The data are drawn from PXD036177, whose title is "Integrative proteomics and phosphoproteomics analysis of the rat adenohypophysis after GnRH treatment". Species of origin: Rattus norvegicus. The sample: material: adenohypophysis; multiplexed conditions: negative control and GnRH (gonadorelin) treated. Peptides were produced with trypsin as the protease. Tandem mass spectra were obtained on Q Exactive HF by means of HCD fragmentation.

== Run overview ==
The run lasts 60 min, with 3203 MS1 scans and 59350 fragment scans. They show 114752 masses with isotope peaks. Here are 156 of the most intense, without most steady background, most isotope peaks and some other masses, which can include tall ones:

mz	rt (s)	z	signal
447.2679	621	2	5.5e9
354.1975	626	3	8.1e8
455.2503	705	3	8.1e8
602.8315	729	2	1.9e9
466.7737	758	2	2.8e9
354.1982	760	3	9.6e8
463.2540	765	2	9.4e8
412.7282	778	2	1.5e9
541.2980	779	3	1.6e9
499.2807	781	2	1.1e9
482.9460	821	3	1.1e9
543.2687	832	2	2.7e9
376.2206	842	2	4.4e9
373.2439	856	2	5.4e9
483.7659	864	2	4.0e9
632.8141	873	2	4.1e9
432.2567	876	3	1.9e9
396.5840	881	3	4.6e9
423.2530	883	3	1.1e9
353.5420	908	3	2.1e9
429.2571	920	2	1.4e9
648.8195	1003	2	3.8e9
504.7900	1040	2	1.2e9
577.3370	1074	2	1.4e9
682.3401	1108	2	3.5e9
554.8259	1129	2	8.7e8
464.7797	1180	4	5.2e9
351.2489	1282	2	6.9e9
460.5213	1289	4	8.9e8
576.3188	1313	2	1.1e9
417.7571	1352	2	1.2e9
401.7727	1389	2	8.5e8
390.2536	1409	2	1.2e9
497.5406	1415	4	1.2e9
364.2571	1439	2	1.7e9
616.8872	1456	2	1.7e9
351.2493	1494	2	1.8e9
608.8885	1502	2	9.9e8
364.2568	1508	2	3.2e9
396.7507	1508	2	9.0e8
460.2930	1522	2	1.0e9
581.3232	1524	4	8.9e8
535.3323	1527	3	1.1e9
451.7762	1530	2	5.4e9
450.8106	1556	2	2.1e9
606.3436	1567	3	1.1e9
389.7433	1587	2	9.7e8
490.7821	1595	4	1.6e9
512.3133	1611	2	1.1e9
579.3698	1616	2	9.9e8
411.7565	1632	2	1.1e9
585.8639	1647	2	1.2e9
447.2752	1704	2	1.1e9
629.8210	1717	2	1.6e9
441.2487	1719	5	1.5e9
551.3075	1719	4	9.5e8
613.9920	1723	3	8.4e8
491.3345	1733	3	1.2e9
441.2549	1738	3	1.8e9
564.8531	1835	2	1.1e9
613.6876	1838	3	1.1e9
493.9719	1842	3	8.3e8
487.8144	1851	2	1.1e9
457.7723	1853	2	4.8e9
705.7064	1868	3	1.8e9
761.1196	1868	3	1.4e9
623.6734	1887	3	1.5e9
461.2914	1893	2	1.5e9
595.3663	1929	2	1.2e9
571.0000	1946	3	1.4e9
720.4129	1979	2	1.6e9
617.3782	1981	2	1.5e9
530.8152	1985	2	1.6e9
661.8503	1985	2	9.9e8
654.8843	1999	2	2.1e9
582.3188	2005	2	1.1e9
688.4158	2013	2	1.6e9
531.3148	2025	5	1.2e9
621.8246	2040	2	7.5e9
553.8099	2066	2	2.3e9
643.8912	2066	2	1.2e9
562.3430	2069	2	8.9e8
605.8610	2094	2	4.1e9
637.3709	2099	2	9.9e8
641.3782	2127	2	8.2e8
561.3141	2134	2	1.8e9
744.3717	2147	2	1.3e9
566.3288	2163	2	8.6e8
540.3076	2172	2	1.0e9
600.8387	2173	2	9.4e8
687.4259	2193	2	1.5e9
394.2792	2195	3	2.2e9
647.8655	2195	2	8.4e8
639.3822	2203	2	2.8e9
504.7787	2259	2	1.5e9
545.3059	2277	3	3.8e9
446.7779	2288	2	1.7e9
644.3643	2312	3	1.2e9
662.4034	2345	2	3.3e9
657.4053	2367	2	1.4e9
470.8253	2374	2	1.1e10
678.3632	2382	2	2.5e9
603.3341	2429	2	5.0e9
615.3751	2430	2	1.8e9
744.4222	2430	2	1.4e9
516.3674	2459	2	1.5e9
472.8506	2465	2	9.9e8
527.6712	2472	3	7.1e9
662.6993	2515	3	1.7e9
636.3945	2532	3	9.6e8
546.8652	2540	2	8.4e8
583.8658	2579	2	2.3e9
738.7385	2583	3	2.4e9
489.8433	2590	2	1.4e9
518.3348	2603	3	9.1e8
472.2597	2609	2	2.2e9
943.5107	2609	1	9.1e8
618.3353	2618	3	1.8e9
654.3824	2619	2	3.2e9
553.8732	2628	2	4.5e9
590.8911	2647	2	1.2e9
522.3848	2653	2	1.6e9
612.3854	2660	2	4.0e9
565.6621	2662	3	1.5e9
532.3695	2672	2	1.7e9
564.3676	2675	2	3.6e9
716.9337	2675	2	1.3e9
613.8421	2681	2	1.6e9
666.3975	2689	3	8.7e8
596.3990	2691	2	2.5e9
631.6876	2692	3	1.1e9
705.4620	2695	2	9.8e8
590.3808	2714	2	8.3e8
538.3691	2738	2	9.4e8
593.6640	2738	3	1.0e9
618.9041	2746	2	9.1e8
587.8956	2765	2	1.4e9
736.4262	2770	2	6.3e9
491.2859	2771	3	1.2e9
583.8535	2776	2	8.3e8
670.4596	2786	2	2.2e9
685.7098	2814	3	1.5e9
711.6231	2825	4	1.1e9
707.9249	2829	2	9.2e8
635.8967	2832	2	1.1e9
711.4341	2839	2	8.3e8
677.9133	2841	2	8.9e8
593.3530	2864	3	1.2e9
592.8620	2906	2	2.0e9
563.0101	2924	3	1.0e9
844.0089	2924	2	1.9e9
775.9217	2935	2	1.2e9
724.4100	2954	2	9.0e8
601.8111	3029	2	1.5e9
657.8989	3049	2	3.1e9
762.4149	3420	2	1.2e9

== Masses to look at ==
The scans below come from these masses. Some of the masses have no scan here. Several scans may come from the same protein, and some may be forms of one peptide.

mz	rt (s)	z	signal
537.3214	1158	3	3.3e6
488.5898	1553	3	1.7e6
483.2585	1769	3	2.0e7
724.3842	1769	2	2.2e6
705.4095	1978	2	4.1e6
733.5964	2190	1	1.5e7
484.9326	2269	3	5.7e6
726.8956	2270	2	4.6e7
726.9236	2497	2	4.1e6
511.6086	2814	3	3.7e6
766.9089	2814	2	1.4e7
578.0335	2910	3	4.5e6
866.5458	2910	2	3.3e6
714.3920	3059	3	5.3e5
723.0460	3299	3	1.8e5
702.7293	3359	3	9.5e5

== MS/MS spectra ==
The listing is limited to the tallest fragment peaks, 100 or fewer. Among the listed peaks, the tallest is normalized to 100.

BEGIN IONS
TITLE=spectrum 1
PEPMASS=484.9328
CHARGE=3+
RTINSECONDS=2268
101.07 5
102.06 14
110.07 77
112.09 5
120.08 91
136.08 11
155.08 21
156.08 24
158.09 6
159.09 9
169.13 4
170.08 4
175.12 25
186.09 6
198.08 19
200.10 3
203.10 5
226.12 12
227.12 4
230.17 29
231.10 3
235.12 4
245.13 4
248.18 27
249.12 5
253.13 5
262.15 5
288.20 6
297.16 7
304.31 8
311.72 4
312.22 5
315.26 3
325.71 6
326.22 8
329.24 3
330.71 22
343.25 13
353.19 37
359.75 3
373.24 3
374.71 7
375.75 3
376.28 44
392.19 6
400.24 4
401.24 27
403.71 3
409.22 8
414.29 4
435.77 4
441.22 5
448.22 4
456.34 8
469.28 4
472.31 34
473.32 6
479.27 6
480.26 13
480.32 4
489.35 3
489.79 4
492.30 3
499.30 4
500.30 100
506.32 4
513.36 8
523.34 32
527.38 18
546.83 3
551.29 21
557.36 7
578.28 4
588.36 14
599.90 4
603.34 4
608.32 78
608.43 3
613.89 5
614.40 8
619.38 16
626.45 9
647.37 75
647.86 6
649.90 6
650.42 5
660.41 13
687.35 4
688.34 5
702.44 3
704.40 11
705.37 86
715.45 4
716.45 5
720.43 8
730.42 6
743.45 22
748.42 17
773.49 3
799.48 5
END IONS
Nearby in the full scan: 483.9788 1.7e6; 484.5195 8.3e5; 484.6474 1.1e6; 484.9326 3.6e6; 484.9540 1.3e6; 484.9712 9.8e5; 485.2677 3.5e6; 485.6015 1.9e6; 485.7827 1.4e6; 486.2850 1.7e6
Labelled peaks:
m/z 112.09: R-NH3 immonium
m/z 120.08: F immonium
m/z 155.08: PG internal
m/z 158.09: y_1-NH3
m/z 175.12: y_1
m/z 200.10: GAA internal
m/z 226.12: PGA internal
m/z 230.17: whole tag
m/z 245.13: y_2-NH3
m/z 249.12: FT internal
m/z 262.15: y_2
m/z 297.16: PGAA internal
m/z 353.19: y_7^2+
m/z 373.24: a_3
m/z 392.19: y_3-NH3
m/z 401.24: b_3
m/z 403.71: y_8^2+
m/z 409.22: y_3
m/z 472.31: a_4
m/z 480.26: y_4
m/z 500.30: b_4
m/z 551.29: y_5
m/z 608.32: y_6
m/z 619.38: a_5
m/z 647.37: b_5
m/z 688.34: y_7-NH3
m/z 705.37: y_7
m/z 720.43: a_6
m/z 730.42: b_6-H2O
m/z 748.42: b_6
Hits: {"[+229.1629]-GGGVFTPGAAFSR": "99%"}
From: Saccharopine dehydrogenase-like oxidoreductase (Sccpdh, Q6AY30)

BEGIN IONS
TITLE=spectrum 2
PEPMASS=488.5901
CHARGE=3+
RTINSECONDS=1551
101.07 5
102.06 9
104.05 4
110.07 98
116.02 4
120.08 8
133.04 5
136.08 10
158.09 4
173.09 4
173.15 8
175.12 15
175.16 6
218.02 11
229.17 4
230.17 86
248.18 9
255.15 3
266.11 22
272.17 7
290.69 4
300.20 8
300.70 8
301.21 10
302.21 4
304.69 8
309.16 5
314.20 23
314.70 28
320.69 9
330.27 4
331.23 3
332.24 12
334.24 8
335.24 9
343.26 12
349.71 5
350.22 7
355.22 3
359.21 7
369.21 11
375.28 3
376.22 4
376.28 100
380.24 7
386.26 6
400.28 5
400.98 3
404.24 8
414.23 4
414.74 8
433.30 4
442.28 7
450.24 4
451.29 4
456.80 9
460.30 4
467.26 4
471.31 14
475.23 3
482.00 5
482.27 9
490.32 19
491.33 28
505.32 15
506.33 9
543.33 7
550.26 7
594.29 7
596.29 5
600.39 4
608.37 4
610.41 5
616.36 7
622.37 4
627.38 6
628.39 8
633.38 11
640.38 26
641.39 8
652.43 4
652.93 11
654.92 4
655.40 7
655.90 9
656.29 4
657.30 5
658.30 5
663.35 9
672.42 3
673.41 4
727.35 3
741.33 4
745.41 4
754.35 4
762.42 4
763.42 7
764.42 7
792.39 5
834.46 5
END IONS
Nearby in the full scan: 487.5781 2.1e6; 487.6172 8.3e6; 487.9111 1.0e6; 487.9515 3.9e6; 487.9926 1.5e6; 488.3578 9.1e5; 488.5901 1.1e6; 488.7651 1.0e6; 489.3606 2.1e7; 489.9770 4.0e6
Labelled peaks:
m/z 101.07: Q immonium
m/z 102.06: E immonium
m/z 104.05: M immonium
m/z 110.07: H immonium
m/z 136.08: Y immonium
m/z 158.09: y_1-NH3
m/z 175.12: y_1
m/z 230.17: whole tag
m/z 304.69: b_3^2+
m/z 343.26: b_1
m/z 369.21: b_4^2+
m/z 467.26: parent-CH4SO^3+
m/z 550.26: y_4-CH4SO
m/z 608.37: b_3
m/z 663.35: y_5-CH4SO
m/z 727.35: y_5
m/z 792.39: y_6-CH4SO
Hits: {"[+229.1629]-LQHEIEM[+15.9949]YR": "90%"}
From: Fatty-acid amide hydrolase 1 (Faah, P97612)

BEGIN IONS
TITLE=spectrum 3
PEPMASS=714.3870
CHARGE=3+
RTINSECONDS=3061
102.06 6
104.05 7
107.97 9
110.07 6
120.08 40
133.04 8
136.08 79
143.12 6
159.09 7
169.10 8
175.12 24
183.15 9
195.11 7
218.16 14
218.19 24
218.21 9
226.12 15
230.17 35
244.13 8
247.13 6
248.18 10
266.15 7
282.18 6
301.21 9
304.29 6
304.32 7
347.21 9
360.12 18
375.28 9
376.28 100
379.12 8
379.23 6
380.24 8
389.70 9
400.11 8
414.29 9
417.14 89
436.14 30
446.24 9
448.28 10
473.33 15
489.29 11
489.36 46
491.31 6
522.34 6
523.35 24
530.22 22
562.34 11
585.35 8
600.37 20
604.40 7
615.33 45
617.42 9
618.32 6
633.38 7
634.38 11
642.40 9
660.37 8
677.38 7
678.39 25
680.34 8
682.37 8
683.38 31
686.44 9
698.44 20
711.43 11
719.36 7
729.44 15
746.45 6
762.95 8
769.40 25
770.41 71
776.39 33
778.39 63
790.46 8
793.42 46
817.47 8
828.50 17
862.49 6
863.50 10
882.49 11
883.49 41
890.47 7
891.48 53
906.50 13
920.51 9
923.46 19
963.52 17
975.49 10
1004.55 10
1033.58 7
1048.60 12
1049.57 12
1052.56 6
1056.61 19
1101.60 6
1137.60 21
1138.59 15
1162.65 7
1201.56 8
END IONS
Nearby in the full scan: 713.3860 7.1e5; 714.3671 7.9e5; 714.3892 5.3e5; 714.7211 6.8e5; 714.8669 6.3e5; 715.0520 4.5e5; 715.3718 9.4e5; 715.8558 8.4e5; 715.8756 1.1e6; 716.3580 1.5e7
Labelled peaks:
m/z 102.06: E immonium
m/z 120.08: F immonium
m/z 136.08: Y immonium
m/z 175.12: y_1
m/z 230.17: whole tag
m/z 615.33: b_4
m/z 660.37: y_6-H2O
m/z 678.39: y_6
m/z 682.37: y_13^2+
m/z 776.39: y_7-NH3
m/z 778.39: b_5
m/z 793.42: y_7
m/z 890.47: y_17-H2O^2+
m/z 891.48: b_6
m/z 906.50: y_8
m/z 963.52: y_9
m/z 1004.55: b_7
m/z 1137.60: y_11
Hits: {"[+229.1629]-NAAEYLLSSGIN[+0.9840]GSFLVR": "98%"}
From: Tyrosine-protein kinase (Q2PYT3)

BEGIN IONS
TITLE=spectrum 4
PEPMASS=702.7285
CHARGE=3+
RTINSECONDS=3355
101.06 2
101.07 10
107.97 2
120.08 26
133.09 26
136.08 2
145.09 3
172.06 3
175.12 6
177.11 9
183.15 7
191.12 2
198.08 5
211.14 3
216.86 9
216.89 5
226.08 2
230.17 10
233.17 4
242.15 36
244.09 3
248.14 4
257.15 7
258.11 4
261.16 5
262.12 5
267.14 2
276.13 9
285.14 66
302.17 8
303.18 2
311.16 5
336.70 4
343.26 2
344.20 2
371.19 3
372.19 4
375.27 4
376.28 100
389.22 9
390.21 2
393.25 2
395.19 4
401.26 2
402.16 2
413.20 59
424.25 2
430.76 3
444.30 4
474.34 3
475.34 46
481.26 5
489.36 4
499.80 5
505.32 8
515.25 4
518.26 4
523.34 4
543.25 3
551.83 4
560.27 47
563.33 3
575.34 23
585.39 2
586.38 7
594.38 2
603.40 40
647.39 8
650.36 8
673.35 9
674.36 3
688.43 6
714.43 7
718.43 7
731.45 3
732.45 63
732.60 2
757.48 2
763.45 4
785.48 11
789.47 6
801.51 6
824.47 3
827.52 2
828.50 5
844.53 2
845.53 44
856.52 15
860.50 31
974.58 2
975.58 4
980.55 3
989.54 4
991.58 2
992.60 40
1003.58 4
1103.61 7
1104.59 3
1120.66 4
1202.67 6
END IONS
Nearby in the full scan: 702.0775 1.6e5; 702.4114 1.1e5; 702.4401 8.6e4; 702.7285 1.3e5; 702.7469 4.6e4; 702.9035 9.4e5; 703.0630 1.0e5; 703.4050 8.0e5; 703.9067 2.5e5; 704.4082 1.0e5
Labelled peaks:
m/z 101.07: Q immonium
m/z 120.08: F immonium
m/z 175.12: y_1
m/z 230.17: whole tag
m/z 303.18: y_2
m/z 343.26: b_1
m/z 430.76: y_7^2+
m/z 444.30: b_2
m/z 563.33: y_4
m/z 575.34: b_3
m/z 650.36: y_5
m/z 763.45: y_6
m/z 785.48: b_5
m/z 856.52: b_6
m/z 860.50: y_7
m/z 989.54: y_8
m/z 1003.58: b_7
Hits: {"[+229.1629]-ITMPIAFNEPLSFLQR": "90%"}
From: Oxysterol-binding protein (Osbpl2, A6KMB6)
Likely also present: [+229.1629]-MLTLLGSAADIAAAAEK[+229.1629]/3 at m/z 702.08, with y_1 376.28, y_2 505.32, y_4 647.39, b_4 688.43, y_5 718.43, y_6 789.47, b_5 801.51, b_10 1202.67

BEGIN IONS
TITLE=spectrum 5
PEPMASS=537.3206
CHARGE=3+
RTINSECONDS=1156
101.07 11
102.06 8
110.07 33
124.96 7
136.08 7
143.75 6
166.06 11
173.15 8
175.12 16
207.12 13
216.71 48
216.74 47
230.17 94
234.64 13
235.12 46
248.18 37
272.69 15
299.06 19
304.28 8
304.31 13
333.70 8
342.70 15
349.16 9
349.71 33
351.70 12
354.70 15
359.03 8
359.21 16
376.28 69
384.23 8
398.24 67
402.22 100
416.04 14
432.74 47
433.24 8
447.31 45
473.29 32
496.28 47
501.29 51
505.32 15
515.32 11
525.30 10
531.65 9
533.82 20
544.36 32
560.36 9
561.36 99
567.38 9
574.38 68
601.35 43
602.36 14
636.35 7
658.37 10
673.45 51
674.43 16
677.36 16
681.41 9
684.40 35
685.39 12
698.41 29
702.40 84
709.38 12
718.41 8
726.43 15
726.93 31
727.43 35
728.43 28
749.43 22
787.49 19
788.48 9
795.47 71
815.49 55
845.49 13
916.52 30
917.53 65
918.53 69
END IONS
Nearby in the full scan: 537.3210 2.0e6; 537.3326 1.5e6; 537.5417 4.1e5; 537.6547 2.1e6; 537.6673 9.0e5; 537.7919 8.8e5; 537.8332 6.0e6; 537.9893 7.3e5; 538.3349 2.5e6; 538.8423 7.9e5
Labelled peaks:
m/z 101.07: Q immonium
m/z 110.07: H immonium
m/z 230.17: whole tag
m/z 349.71: y_4^2+
m/z 376.28: y_1
m/z 398.24: y_5^2+
m/z 447.31: y_2
m/z 473.29: b_3
m/z 525.30: b_8^2+
m/z 531.65: parent-NH3^3+
m/z 561.36: y_3
m/z 601.35: b_4
m/z 684.40: b_5-H2O
m/z 698.41: y_4
m/z 702.40: b_5
m/z 787.49: a_6
m/z 795.47: y_5
m/z 815.49: b_6
Hits: {"[+229.1629]-SGVQTLPHNAK[+229.1629]": "99%"}
From: dolichyl-phosphate-mannose--protein mannosyltransferase (Tmtc1, A0ABK0LJ67)

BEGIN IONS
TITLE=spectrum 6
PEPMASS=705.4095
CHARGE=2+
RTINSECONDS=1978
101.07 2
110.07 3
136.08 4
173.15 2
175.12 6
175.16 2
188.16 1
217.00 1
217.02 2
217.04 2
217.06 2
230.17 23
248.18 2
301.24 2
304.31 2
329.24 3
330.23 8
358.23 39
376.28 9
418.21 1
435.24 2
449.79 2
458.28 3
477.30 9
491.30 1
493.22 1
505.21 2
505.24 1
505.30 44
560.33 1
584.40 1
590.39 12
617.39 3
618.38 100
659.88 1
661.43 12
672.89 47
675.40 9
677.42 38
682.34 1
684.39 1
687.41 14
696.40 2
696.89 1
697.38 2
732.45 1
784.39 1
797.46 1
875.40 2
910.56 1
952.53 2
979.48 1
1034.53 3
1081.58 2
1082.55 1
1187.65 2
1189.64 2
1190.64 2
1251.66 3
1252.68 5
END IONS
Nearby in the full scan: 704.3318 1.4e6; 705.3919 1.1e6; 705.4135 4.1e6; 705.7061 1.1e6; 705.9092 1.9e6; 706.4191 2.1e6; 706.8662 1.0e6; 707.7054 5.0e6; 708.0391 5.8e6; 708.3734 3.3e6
Labelled peaks:
m/z 101.07: Q immonium
m/z 136.08: Y immonium
m/z 230.17: whole tag
m/z 301.24: a_1
m/z 329.24: b_1
m/z 376.28: y_1
m/z 458.28: b_2
m/z 491.30: y_2
m/z 696.40: parent-H2O^2+
m/z 696.89: parent-NH3^2+
m/z 732.45: y_4
m/z 952.53: y_6
m/z 1034.53: b_7
m/z 1081.58: y_7
Hits: {"[+229.1629]-VEGYIQDK[+229.1629]": "90%"}
From: Oxysterol-binding protein (Osbpl2, A6KMB6)

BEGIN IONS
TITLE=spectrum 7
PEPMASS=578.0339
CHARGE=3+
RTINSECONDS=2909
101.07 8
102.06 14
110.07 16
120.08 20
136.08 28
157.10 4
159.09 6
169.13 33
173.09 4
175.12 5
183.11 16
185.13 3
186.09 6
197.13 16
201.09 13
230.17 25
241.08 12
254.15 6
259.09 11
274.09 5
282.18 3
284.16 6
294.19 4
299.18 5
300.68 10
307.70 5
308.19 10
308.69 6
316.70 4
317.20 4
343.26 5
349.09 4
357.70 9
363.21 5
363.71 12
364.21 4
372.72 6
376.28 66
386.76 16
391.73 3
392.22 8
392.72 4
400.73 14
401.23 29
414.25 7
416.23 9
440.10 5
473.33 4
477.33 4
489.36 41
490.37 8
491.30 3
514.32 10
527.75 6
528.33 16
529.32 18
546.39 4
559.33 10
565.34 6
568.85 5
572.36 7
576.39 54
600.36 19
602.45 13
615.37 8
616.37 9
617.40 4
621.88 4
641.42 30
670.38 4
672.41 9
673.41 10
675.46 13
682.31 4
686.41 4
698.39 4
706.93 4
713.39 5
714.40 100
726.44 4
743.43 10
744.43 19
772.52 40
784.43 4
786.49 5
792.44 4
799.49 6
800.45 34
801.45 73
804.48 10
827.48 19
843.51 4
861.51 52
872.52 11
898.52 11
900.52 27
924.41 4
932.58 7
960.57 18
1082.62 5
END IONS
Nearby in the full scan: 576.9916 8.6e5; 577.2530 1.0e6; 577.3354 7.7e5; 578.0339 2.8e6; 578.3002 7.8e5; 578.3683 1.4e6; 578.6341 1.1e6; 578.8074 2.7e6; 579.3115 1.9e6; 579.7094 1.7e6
Labelled peaks:
m/z 101.07: Q immonium
m/z 136.08: Y immonium
m/z 230.17: whole tag
m/z 254.15: GVP internal
m/z 284.16: PVS internal
m/z 376.28: y_1
m/z 386.76: y_5^2+
m/z 489.36: y_2
m/z 528.33: b_3
m/z 576.39: y_3
m/z 641.42: b_4
m/z 675.46: y_4
m/z 772.52: y_5
m/z 804.48: b_5
m/z 861.51: b_6
m/z 932.58: a_7
m/z 960.57: b_7
Hits: {"[+229.1629]-QGLLYGVPVSLK[+229.1629]": "99%"}
From: Fatty-acid amide hydrolase 1 (Faah, P97612)

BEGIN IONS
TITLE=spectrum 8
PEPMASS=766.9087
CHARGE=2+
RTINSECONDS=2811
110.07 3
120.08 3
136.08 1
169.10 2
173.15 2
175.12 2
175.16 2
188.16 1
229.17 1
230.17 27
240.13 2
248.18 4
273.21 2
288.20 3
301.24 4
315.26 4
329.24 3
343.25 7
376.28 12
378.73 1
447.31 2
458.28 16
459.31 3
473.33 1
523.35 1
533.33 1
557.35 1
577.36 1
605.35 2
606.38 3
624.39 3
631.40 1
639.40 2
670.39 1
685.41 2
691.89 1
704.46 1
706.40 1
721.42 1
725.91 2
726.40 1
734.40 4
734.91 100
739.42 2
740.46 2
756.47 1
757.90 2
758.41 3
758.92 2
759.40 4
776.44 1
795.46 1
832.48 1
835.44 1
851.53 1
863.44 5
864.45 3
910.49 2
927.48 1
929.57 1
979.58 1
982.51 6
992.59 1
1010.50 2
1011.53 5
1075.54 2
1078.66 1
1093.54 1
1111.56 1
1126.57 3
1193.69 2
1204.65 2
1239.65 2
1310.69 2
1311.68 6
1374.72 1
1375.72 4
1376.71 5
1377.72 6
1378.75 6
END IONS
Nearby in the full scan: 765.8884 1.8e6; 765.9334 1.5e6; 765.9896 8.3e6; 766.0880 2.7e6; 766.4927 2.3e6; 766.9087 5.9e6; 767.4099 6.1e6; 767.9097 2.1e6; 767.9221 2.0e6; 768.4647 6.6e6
Labelled peaks:
m/z 120.08: F immonium
m/z 230.17: whole tag
m/z 315.26: a_1
m/z 343.25: b_1
m/z 376.28: y_1
m/z 458.28: b_2
m/z 577.36: a_3
m/z 605.35: b_3
m/z 606.38: y_3-CH4SO
m/z 734.91: parent-CH4SO^2+
m/z 757.90: parent-H2O^2+
m/z 758.41: parent-H2O^2+ M+1
m/z 835.44: a_5
m/z 863.44: b_5
m/z 982.51: a_6
m/z 1010.50: b_6
m/z 1075.54: y_6
m/z 1093.54: b_7-CH4SO
m/z 1126.57: y_7-CH4SO
Hits: {"[+229.1629]-LDFEEFM[+15.9949]K[+229.1629]": "99%"}
From: Mitochondrial adenyl nucleotide antiporter SLC25A24 (Slc25a24, B1WC67)

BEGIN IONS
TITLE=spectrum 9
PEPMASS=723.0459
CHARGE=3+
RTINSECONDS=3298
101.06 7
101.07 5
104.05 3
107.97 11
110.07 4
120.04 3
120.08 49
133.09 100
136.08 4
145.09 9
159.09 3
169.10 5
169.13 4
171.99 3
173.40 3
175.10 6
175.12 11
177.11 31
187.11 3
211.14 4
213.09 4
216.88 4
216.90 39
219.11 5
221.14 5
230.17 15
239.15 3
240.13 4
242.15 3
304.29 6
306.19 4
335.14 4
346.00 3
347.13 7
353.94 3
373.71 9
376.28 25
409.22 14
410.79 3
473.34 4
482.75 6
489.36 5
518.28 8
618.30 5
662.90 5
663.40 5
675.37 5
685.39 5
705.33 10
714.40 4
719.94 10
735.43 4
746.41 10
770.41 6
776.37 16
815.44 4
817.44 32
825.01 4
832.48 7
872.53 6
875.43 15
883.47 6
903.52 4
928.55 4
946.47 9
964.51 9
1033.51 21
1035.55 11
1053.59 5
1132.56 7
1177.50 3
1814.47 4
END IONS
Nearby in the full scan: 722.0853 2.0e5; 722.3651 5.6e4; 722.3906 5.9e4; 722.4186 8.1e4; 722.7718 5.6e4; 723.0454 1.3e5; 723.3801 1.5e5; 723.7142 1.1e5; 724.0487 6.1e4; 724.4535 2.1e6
Labelled peaks:
m/z 101.07: Q immonium
m/z 104.05: M immonium
m/z 120.08: F immonium
m/z 159.09: W immonium
m/z 175.12: y_1
m/z 230.17: whole tag
m/z 242.15: VAA internal
m/z 618.30: y_4
m/z 675.37: b_4
m/z 705.33: y_5
m/z 746.41: b_5
m/z 776.37: y_6
m/z 817.44: b_6
m/z 875.43: y_7
m/z 946.47: y_8
m/z 964.51: b_7
m/z 1033.51: y_9
m/z 1035.55: b_8
m/z 1132.56: y_10
Hits: {"[+229.1629]-MQSVAAFAVSAVASQWER": "99%"}
From: Oxysterol-binding protein (Osbpl2, A6KMB6)

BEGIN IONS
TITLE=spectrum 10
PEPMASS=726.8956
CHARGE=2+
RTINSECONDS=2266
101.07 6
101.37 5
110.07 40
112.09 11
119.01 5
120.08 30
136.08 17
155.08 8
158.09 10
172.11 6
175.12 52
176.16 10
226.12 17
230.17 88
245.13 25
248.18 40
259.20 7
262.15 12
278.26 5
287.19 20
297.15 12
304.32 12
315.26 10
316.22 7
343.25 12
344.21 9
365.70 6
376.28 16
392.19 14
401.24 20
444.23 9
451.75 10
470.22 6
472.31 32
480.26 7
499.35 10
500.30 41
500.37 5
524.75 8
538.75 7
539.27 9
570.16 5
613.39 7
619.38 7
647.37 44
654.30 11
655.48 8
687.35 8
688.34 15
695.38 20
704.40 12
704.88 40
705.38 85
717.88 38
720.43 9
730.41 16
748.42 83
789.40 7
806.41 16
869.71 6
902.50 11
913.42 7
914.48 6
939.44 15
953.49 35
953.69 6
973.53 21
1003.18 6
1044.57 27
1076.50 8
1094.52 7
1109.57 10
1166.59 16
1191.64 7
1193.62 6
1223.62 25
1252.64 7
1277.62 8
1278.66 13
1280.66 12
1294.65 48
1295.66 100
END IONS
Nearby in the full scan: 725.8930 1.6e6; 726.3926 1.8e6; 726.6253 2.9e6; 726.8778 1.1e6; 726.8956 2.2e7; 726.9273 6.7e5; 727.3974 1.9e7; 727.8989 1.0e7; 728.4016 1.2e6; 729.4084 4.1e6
Same neutral mass as scan 1, at another charge and at about the same time. Recurring here: that scan's b_3, b_4, b_5, b_6, y_1, y_2, y_4 and y_7.
Labelled peaks:
m/z 112.09: R-NH3 immonium
m/z 120.08: F immonium
m/z 155.08: PG internal
m/z 158.09: y_1-NH3
m/z 175.12: y_1
m/z 226.12: PGA internal
m/z 230.17: whole tag
m/z 245.13: y_2-NH3
m/z 259.20: a_1
m/z 262.15: y_2
m/z 287.19: b_1
m/z 297.15: PGAA internal
m/z 316.22: a_2
m/z 344.21: b_2
m/z 392.19: y_3-NH3
m/z 401.24: b_3
m/z 444.23: PGAAF internal
m/z 472.31: a_4
m/z 480.26: y_4
m/z 500.30: b_4
m/z 619.38: a_5
m/z 647.37: b_5
m/z 688.34: y_7-NH3
m/z 705.38: y_7
m/z 717.88: parent-H2O^2+
m/z 730.41: b_6-H2O
m/z 748.42: b_6
m/z 806.41: y_8
m/z 902.50: b_8
m/z 953.49: y_9
m/z 973.53: b_9
m/z 1044.57: b_10
m/z 1109.57: y_11
m/z 1166.59: y_12
m/z 1191.64: b_11
m/z 1278.66: b_12
Hits: {"[+229.1629]-GGGVFTPGAAFSR": "99%"}
From: Saccharopine dehydrogenase-like oxidoreductase (Sccpdh, Q6AY30)

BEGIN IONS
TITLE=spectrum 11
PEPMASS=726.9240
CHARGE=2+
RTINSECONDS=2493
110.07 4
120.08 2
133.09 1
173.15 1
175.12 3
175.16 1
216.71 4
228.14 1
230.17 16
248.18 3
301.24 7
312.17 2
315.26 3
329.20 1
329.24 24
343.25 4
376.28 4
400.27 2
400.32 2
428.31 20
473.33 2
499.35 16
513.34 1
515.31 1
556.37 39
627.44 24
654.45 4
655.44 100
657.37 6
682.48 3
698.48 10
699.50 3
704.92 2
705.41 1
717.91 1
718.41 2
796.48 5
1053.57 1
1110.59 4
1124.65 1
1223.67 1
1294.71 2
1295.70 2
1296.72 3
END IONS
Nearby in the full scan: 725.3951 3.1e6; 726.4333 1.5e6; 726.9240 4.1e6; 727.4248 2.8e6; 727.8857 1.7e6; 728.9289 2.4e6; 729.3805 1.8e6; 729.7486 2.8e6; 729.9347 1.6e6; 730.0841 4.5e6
Labelled peaks:
m/z 175.12: y_1
m/z 230.17: whole tag
m/z 312.17: y_3-NH3
m/z 315.26: a_1
m/z 329.20: y_3
m/z 343.25: b_1
m/z 400.27: b_2
m/z 657.37: y_6
m/z 718.41: parent-NH3^2+
m/z 796.48: b_6
m/z 1053.57: y_10
m/z 1110.59: y_11
m/z 1124.65: b_9
Hits: {"[+229.1629]-LGPALDLNTPGR": "80%"}
From: Fatty-acid amide hydrolase 1 (Faah, P97612), if the peptide is right

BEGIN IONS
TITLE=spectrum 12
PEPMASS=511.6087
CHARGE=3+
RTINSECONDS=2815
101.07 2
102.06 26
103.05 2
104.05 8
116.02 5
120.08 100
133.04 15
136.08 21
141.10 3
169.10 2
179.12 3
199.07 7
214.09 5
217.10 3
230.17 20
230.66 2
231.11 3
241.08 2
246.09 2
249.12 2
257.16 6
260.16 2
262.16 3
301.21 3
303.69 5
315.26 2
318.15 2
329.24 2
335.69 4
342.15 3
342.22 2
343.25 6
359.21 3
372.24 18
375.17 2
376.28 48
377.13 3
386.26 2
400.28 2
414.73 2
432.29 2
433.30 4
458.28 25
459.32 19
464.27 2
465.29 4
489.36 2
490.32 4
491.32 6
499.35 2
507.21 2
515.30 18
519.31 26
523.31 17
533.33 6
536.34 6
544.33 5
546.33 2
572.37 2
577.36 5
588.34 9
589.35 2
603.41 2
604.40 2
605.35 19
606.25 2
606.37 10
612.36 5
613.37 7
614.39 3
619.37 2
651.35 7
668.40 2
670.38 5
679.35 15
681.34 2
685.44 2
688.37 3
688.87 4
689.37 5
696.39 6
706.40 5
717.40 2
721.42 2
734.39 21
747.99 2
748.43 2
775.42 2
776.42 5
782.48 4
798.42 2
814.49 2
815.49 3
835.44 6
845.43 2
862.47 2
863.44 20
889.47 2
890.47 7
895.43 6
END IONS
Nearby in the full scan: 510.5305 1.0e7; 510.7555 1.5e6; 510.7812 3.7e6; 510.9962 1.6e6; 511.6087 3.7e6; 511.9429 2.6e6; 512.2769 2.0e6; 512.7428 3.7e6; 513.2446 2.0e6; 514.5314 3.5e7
The same neutral mass as scan 8, at another charge and at about the same time. Recurring here: scan 8's b_1, b_2, b_3, b_5 and y_1.
Labelled peaks:
m/z 102.06: E immonium
m/z 104.05: M immonium
m/z 120.08: F immonium
m/z 230.17: whole tag
m/z 262.16: y_2^2+
m/z 303.69: y_3-CH4SO^2+
m/z 315.26: a_1
m/z 335.69: y_3^2+
m/z 343.25: b_1
m/z 376.28: y_1
m/z 458.28: b_2
m/z 459.32: y_2-CH4SO
m/z 523.31: y_2
m/z 577.36: a_3
m/z 605.35: b_3
m/z 670.38: y_3
m/z 706.40: a_4
m/z 734.39: b_4
m/z 835.44: a_5
m/z 845.43: b_5-H2O
m/z 863.44: b_5
Hits: {"[+229.1629]-LDFEEFM[+15.9949]K[+229.1629]": "99%"}
From: Mitochondrial adenyl nucleotide antiporter SLC25A24 (Slc25a24, B1WC67)

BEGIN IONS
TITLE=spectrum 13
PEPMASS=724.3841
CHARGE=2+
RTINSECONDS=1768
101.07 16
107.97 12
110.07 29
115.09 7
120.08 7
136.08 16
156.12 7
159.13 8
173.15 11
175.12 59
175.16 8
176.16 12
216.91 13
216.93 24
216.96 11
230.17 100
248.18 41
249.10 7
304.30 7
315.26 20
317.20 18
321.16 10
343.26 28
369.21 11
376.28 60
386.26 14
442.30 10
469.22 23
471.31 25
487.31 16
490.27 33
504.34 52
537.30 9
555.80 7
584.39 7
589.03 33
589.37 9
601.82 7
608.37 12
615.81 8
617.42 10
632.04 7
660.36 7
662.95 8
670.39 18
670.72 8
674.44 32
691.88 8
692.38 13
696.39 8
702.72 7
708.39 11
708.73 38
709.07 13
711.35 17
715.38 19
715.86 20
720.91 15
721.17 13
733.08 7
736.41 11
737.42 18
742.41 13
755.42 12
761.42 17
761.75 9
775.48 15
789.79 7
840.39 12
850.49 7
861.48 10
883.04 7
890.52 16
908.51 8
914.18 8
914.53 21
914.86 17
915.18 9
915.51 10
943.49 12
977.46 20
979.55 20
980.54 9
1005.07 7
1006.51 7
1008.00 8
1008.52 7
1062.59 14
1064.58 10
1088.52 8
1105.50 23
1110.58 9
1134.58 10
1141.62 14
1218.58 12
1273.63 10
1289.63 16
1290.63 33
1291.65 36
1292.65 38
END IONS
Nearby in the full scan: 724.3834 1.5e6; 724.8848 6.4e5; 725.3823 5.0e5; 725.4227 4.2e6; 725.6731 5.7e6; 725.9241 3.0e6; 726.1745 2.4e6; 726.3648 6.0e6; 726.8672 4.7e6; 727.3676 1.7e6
Relative to scan 2, the neutral mass is about 15.99 Da lighter. Recurring here: that scan's b_1, b_3, b_4^2+ and y_1. Shifted by that mass: that scan's y_5 to 711.35.
Labelled peaks:
m/z 101.07: Q immonium
m/z 110.07: H immonium
m/z 136.08: Y immonium
m/z 175.12: y_1
m/z 230.17: whole tag
m/z 315.26: a_1
m/z 321.16: y_2-NH3
m/z 343.26: b_1
m/z 369.21: b_4^2+
m/z 469.22: y_3
m/z 471.31: b_2
m/z 490.27: b_6^2+
m/z 555.80: b_7^2+
m/z 608.37: b_3
m/z 711.35: y_5
m/z 715.38: parent-H2O^2+
m/z 715.86: parent-NH3^2+
m/z 737.42: b_4
m/z 840.39: y_6
m/z 850.49: b_5
m/z 977.46: y_7
m/z 979.55: b_6
m/z 1105.50: y_8
m/z 1110.58: b_7
m/z 1273.63: b_8
Hits: {"[+229.1629]-LQHEIEMYR": "99%"}
From: Fatty-acid amide hydrolase 1 (Faah, P97612)

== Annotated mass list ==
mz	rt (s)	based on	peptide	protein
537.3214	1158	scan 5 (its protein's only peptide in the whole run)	[+229.1629]-SGVQTLPHNAK[+229.1629]	Tmtc1 (rests on one peptide)
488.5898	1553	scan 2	[+229.1629]-LQHEIEM[+15.9949]YR	Faah
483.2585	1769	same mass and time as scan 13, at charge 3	[+229.1629]-LQHEIEMYR	Faah
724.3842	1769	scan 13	[+229.1629]-LQHEIEMYR	Faah
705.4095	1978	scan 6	[+229.1629]-VEGYIQDK[+229.1629]	Osbpl2
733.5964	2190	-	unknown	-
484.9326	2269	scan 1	[+229.1629]-GGGVFTPGAAFSR	Sccpdh
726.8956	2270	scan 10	[+229.1629]-GGGVFTPGAAFSR	Sccpdh
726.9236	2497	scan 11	[+229.1629]-LGPALDLNTPGR (uncertain)	Faah, if the peptide is right
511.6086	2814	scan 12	[+229.1629]-LDFEEFM[+15.9949]K[+229.1629]	Slc25a24
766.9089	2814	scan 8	[+229.1629]-LDFEEFM[+15.9949]K[+229.1629]	Slc25a24
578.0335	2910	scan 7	[+229.1629]-QGLLYGVPVSLK[+229.1629]	Faah
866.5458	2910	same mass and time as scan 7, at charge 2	[+229.1629]-QGLLYGVPVSLK[+229.1629]	Faah
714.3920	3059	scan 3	[+229.1629]-NAAEYLLSSGIN[+0.9840]GSFLVR	Tyrosine-protein kinase (Q2PYT3)
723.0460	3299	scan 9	[+229.1629]-MQSVAAFAVSAVASQWER	Osbpl2
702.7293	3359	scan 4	[+229.1629]-ITMPIAFNEPLSFLQR	Osbpl2

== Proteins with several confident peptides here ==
- Scans 2, 7 and 13: 2 peptides of Fatty-acid amide hydrolase 1 (Faah, P97612). These scans cover residues 131-142 and 447-455 of its 579 residues. Scan 11 may belong here too.
- Scans 4, 6 and 9: 3 peptides of Oxysterol-binding protein (Osbpl2, A6KMB6). These scans cover residues 90-105, 129-146 and 282-289 of its 483 residues.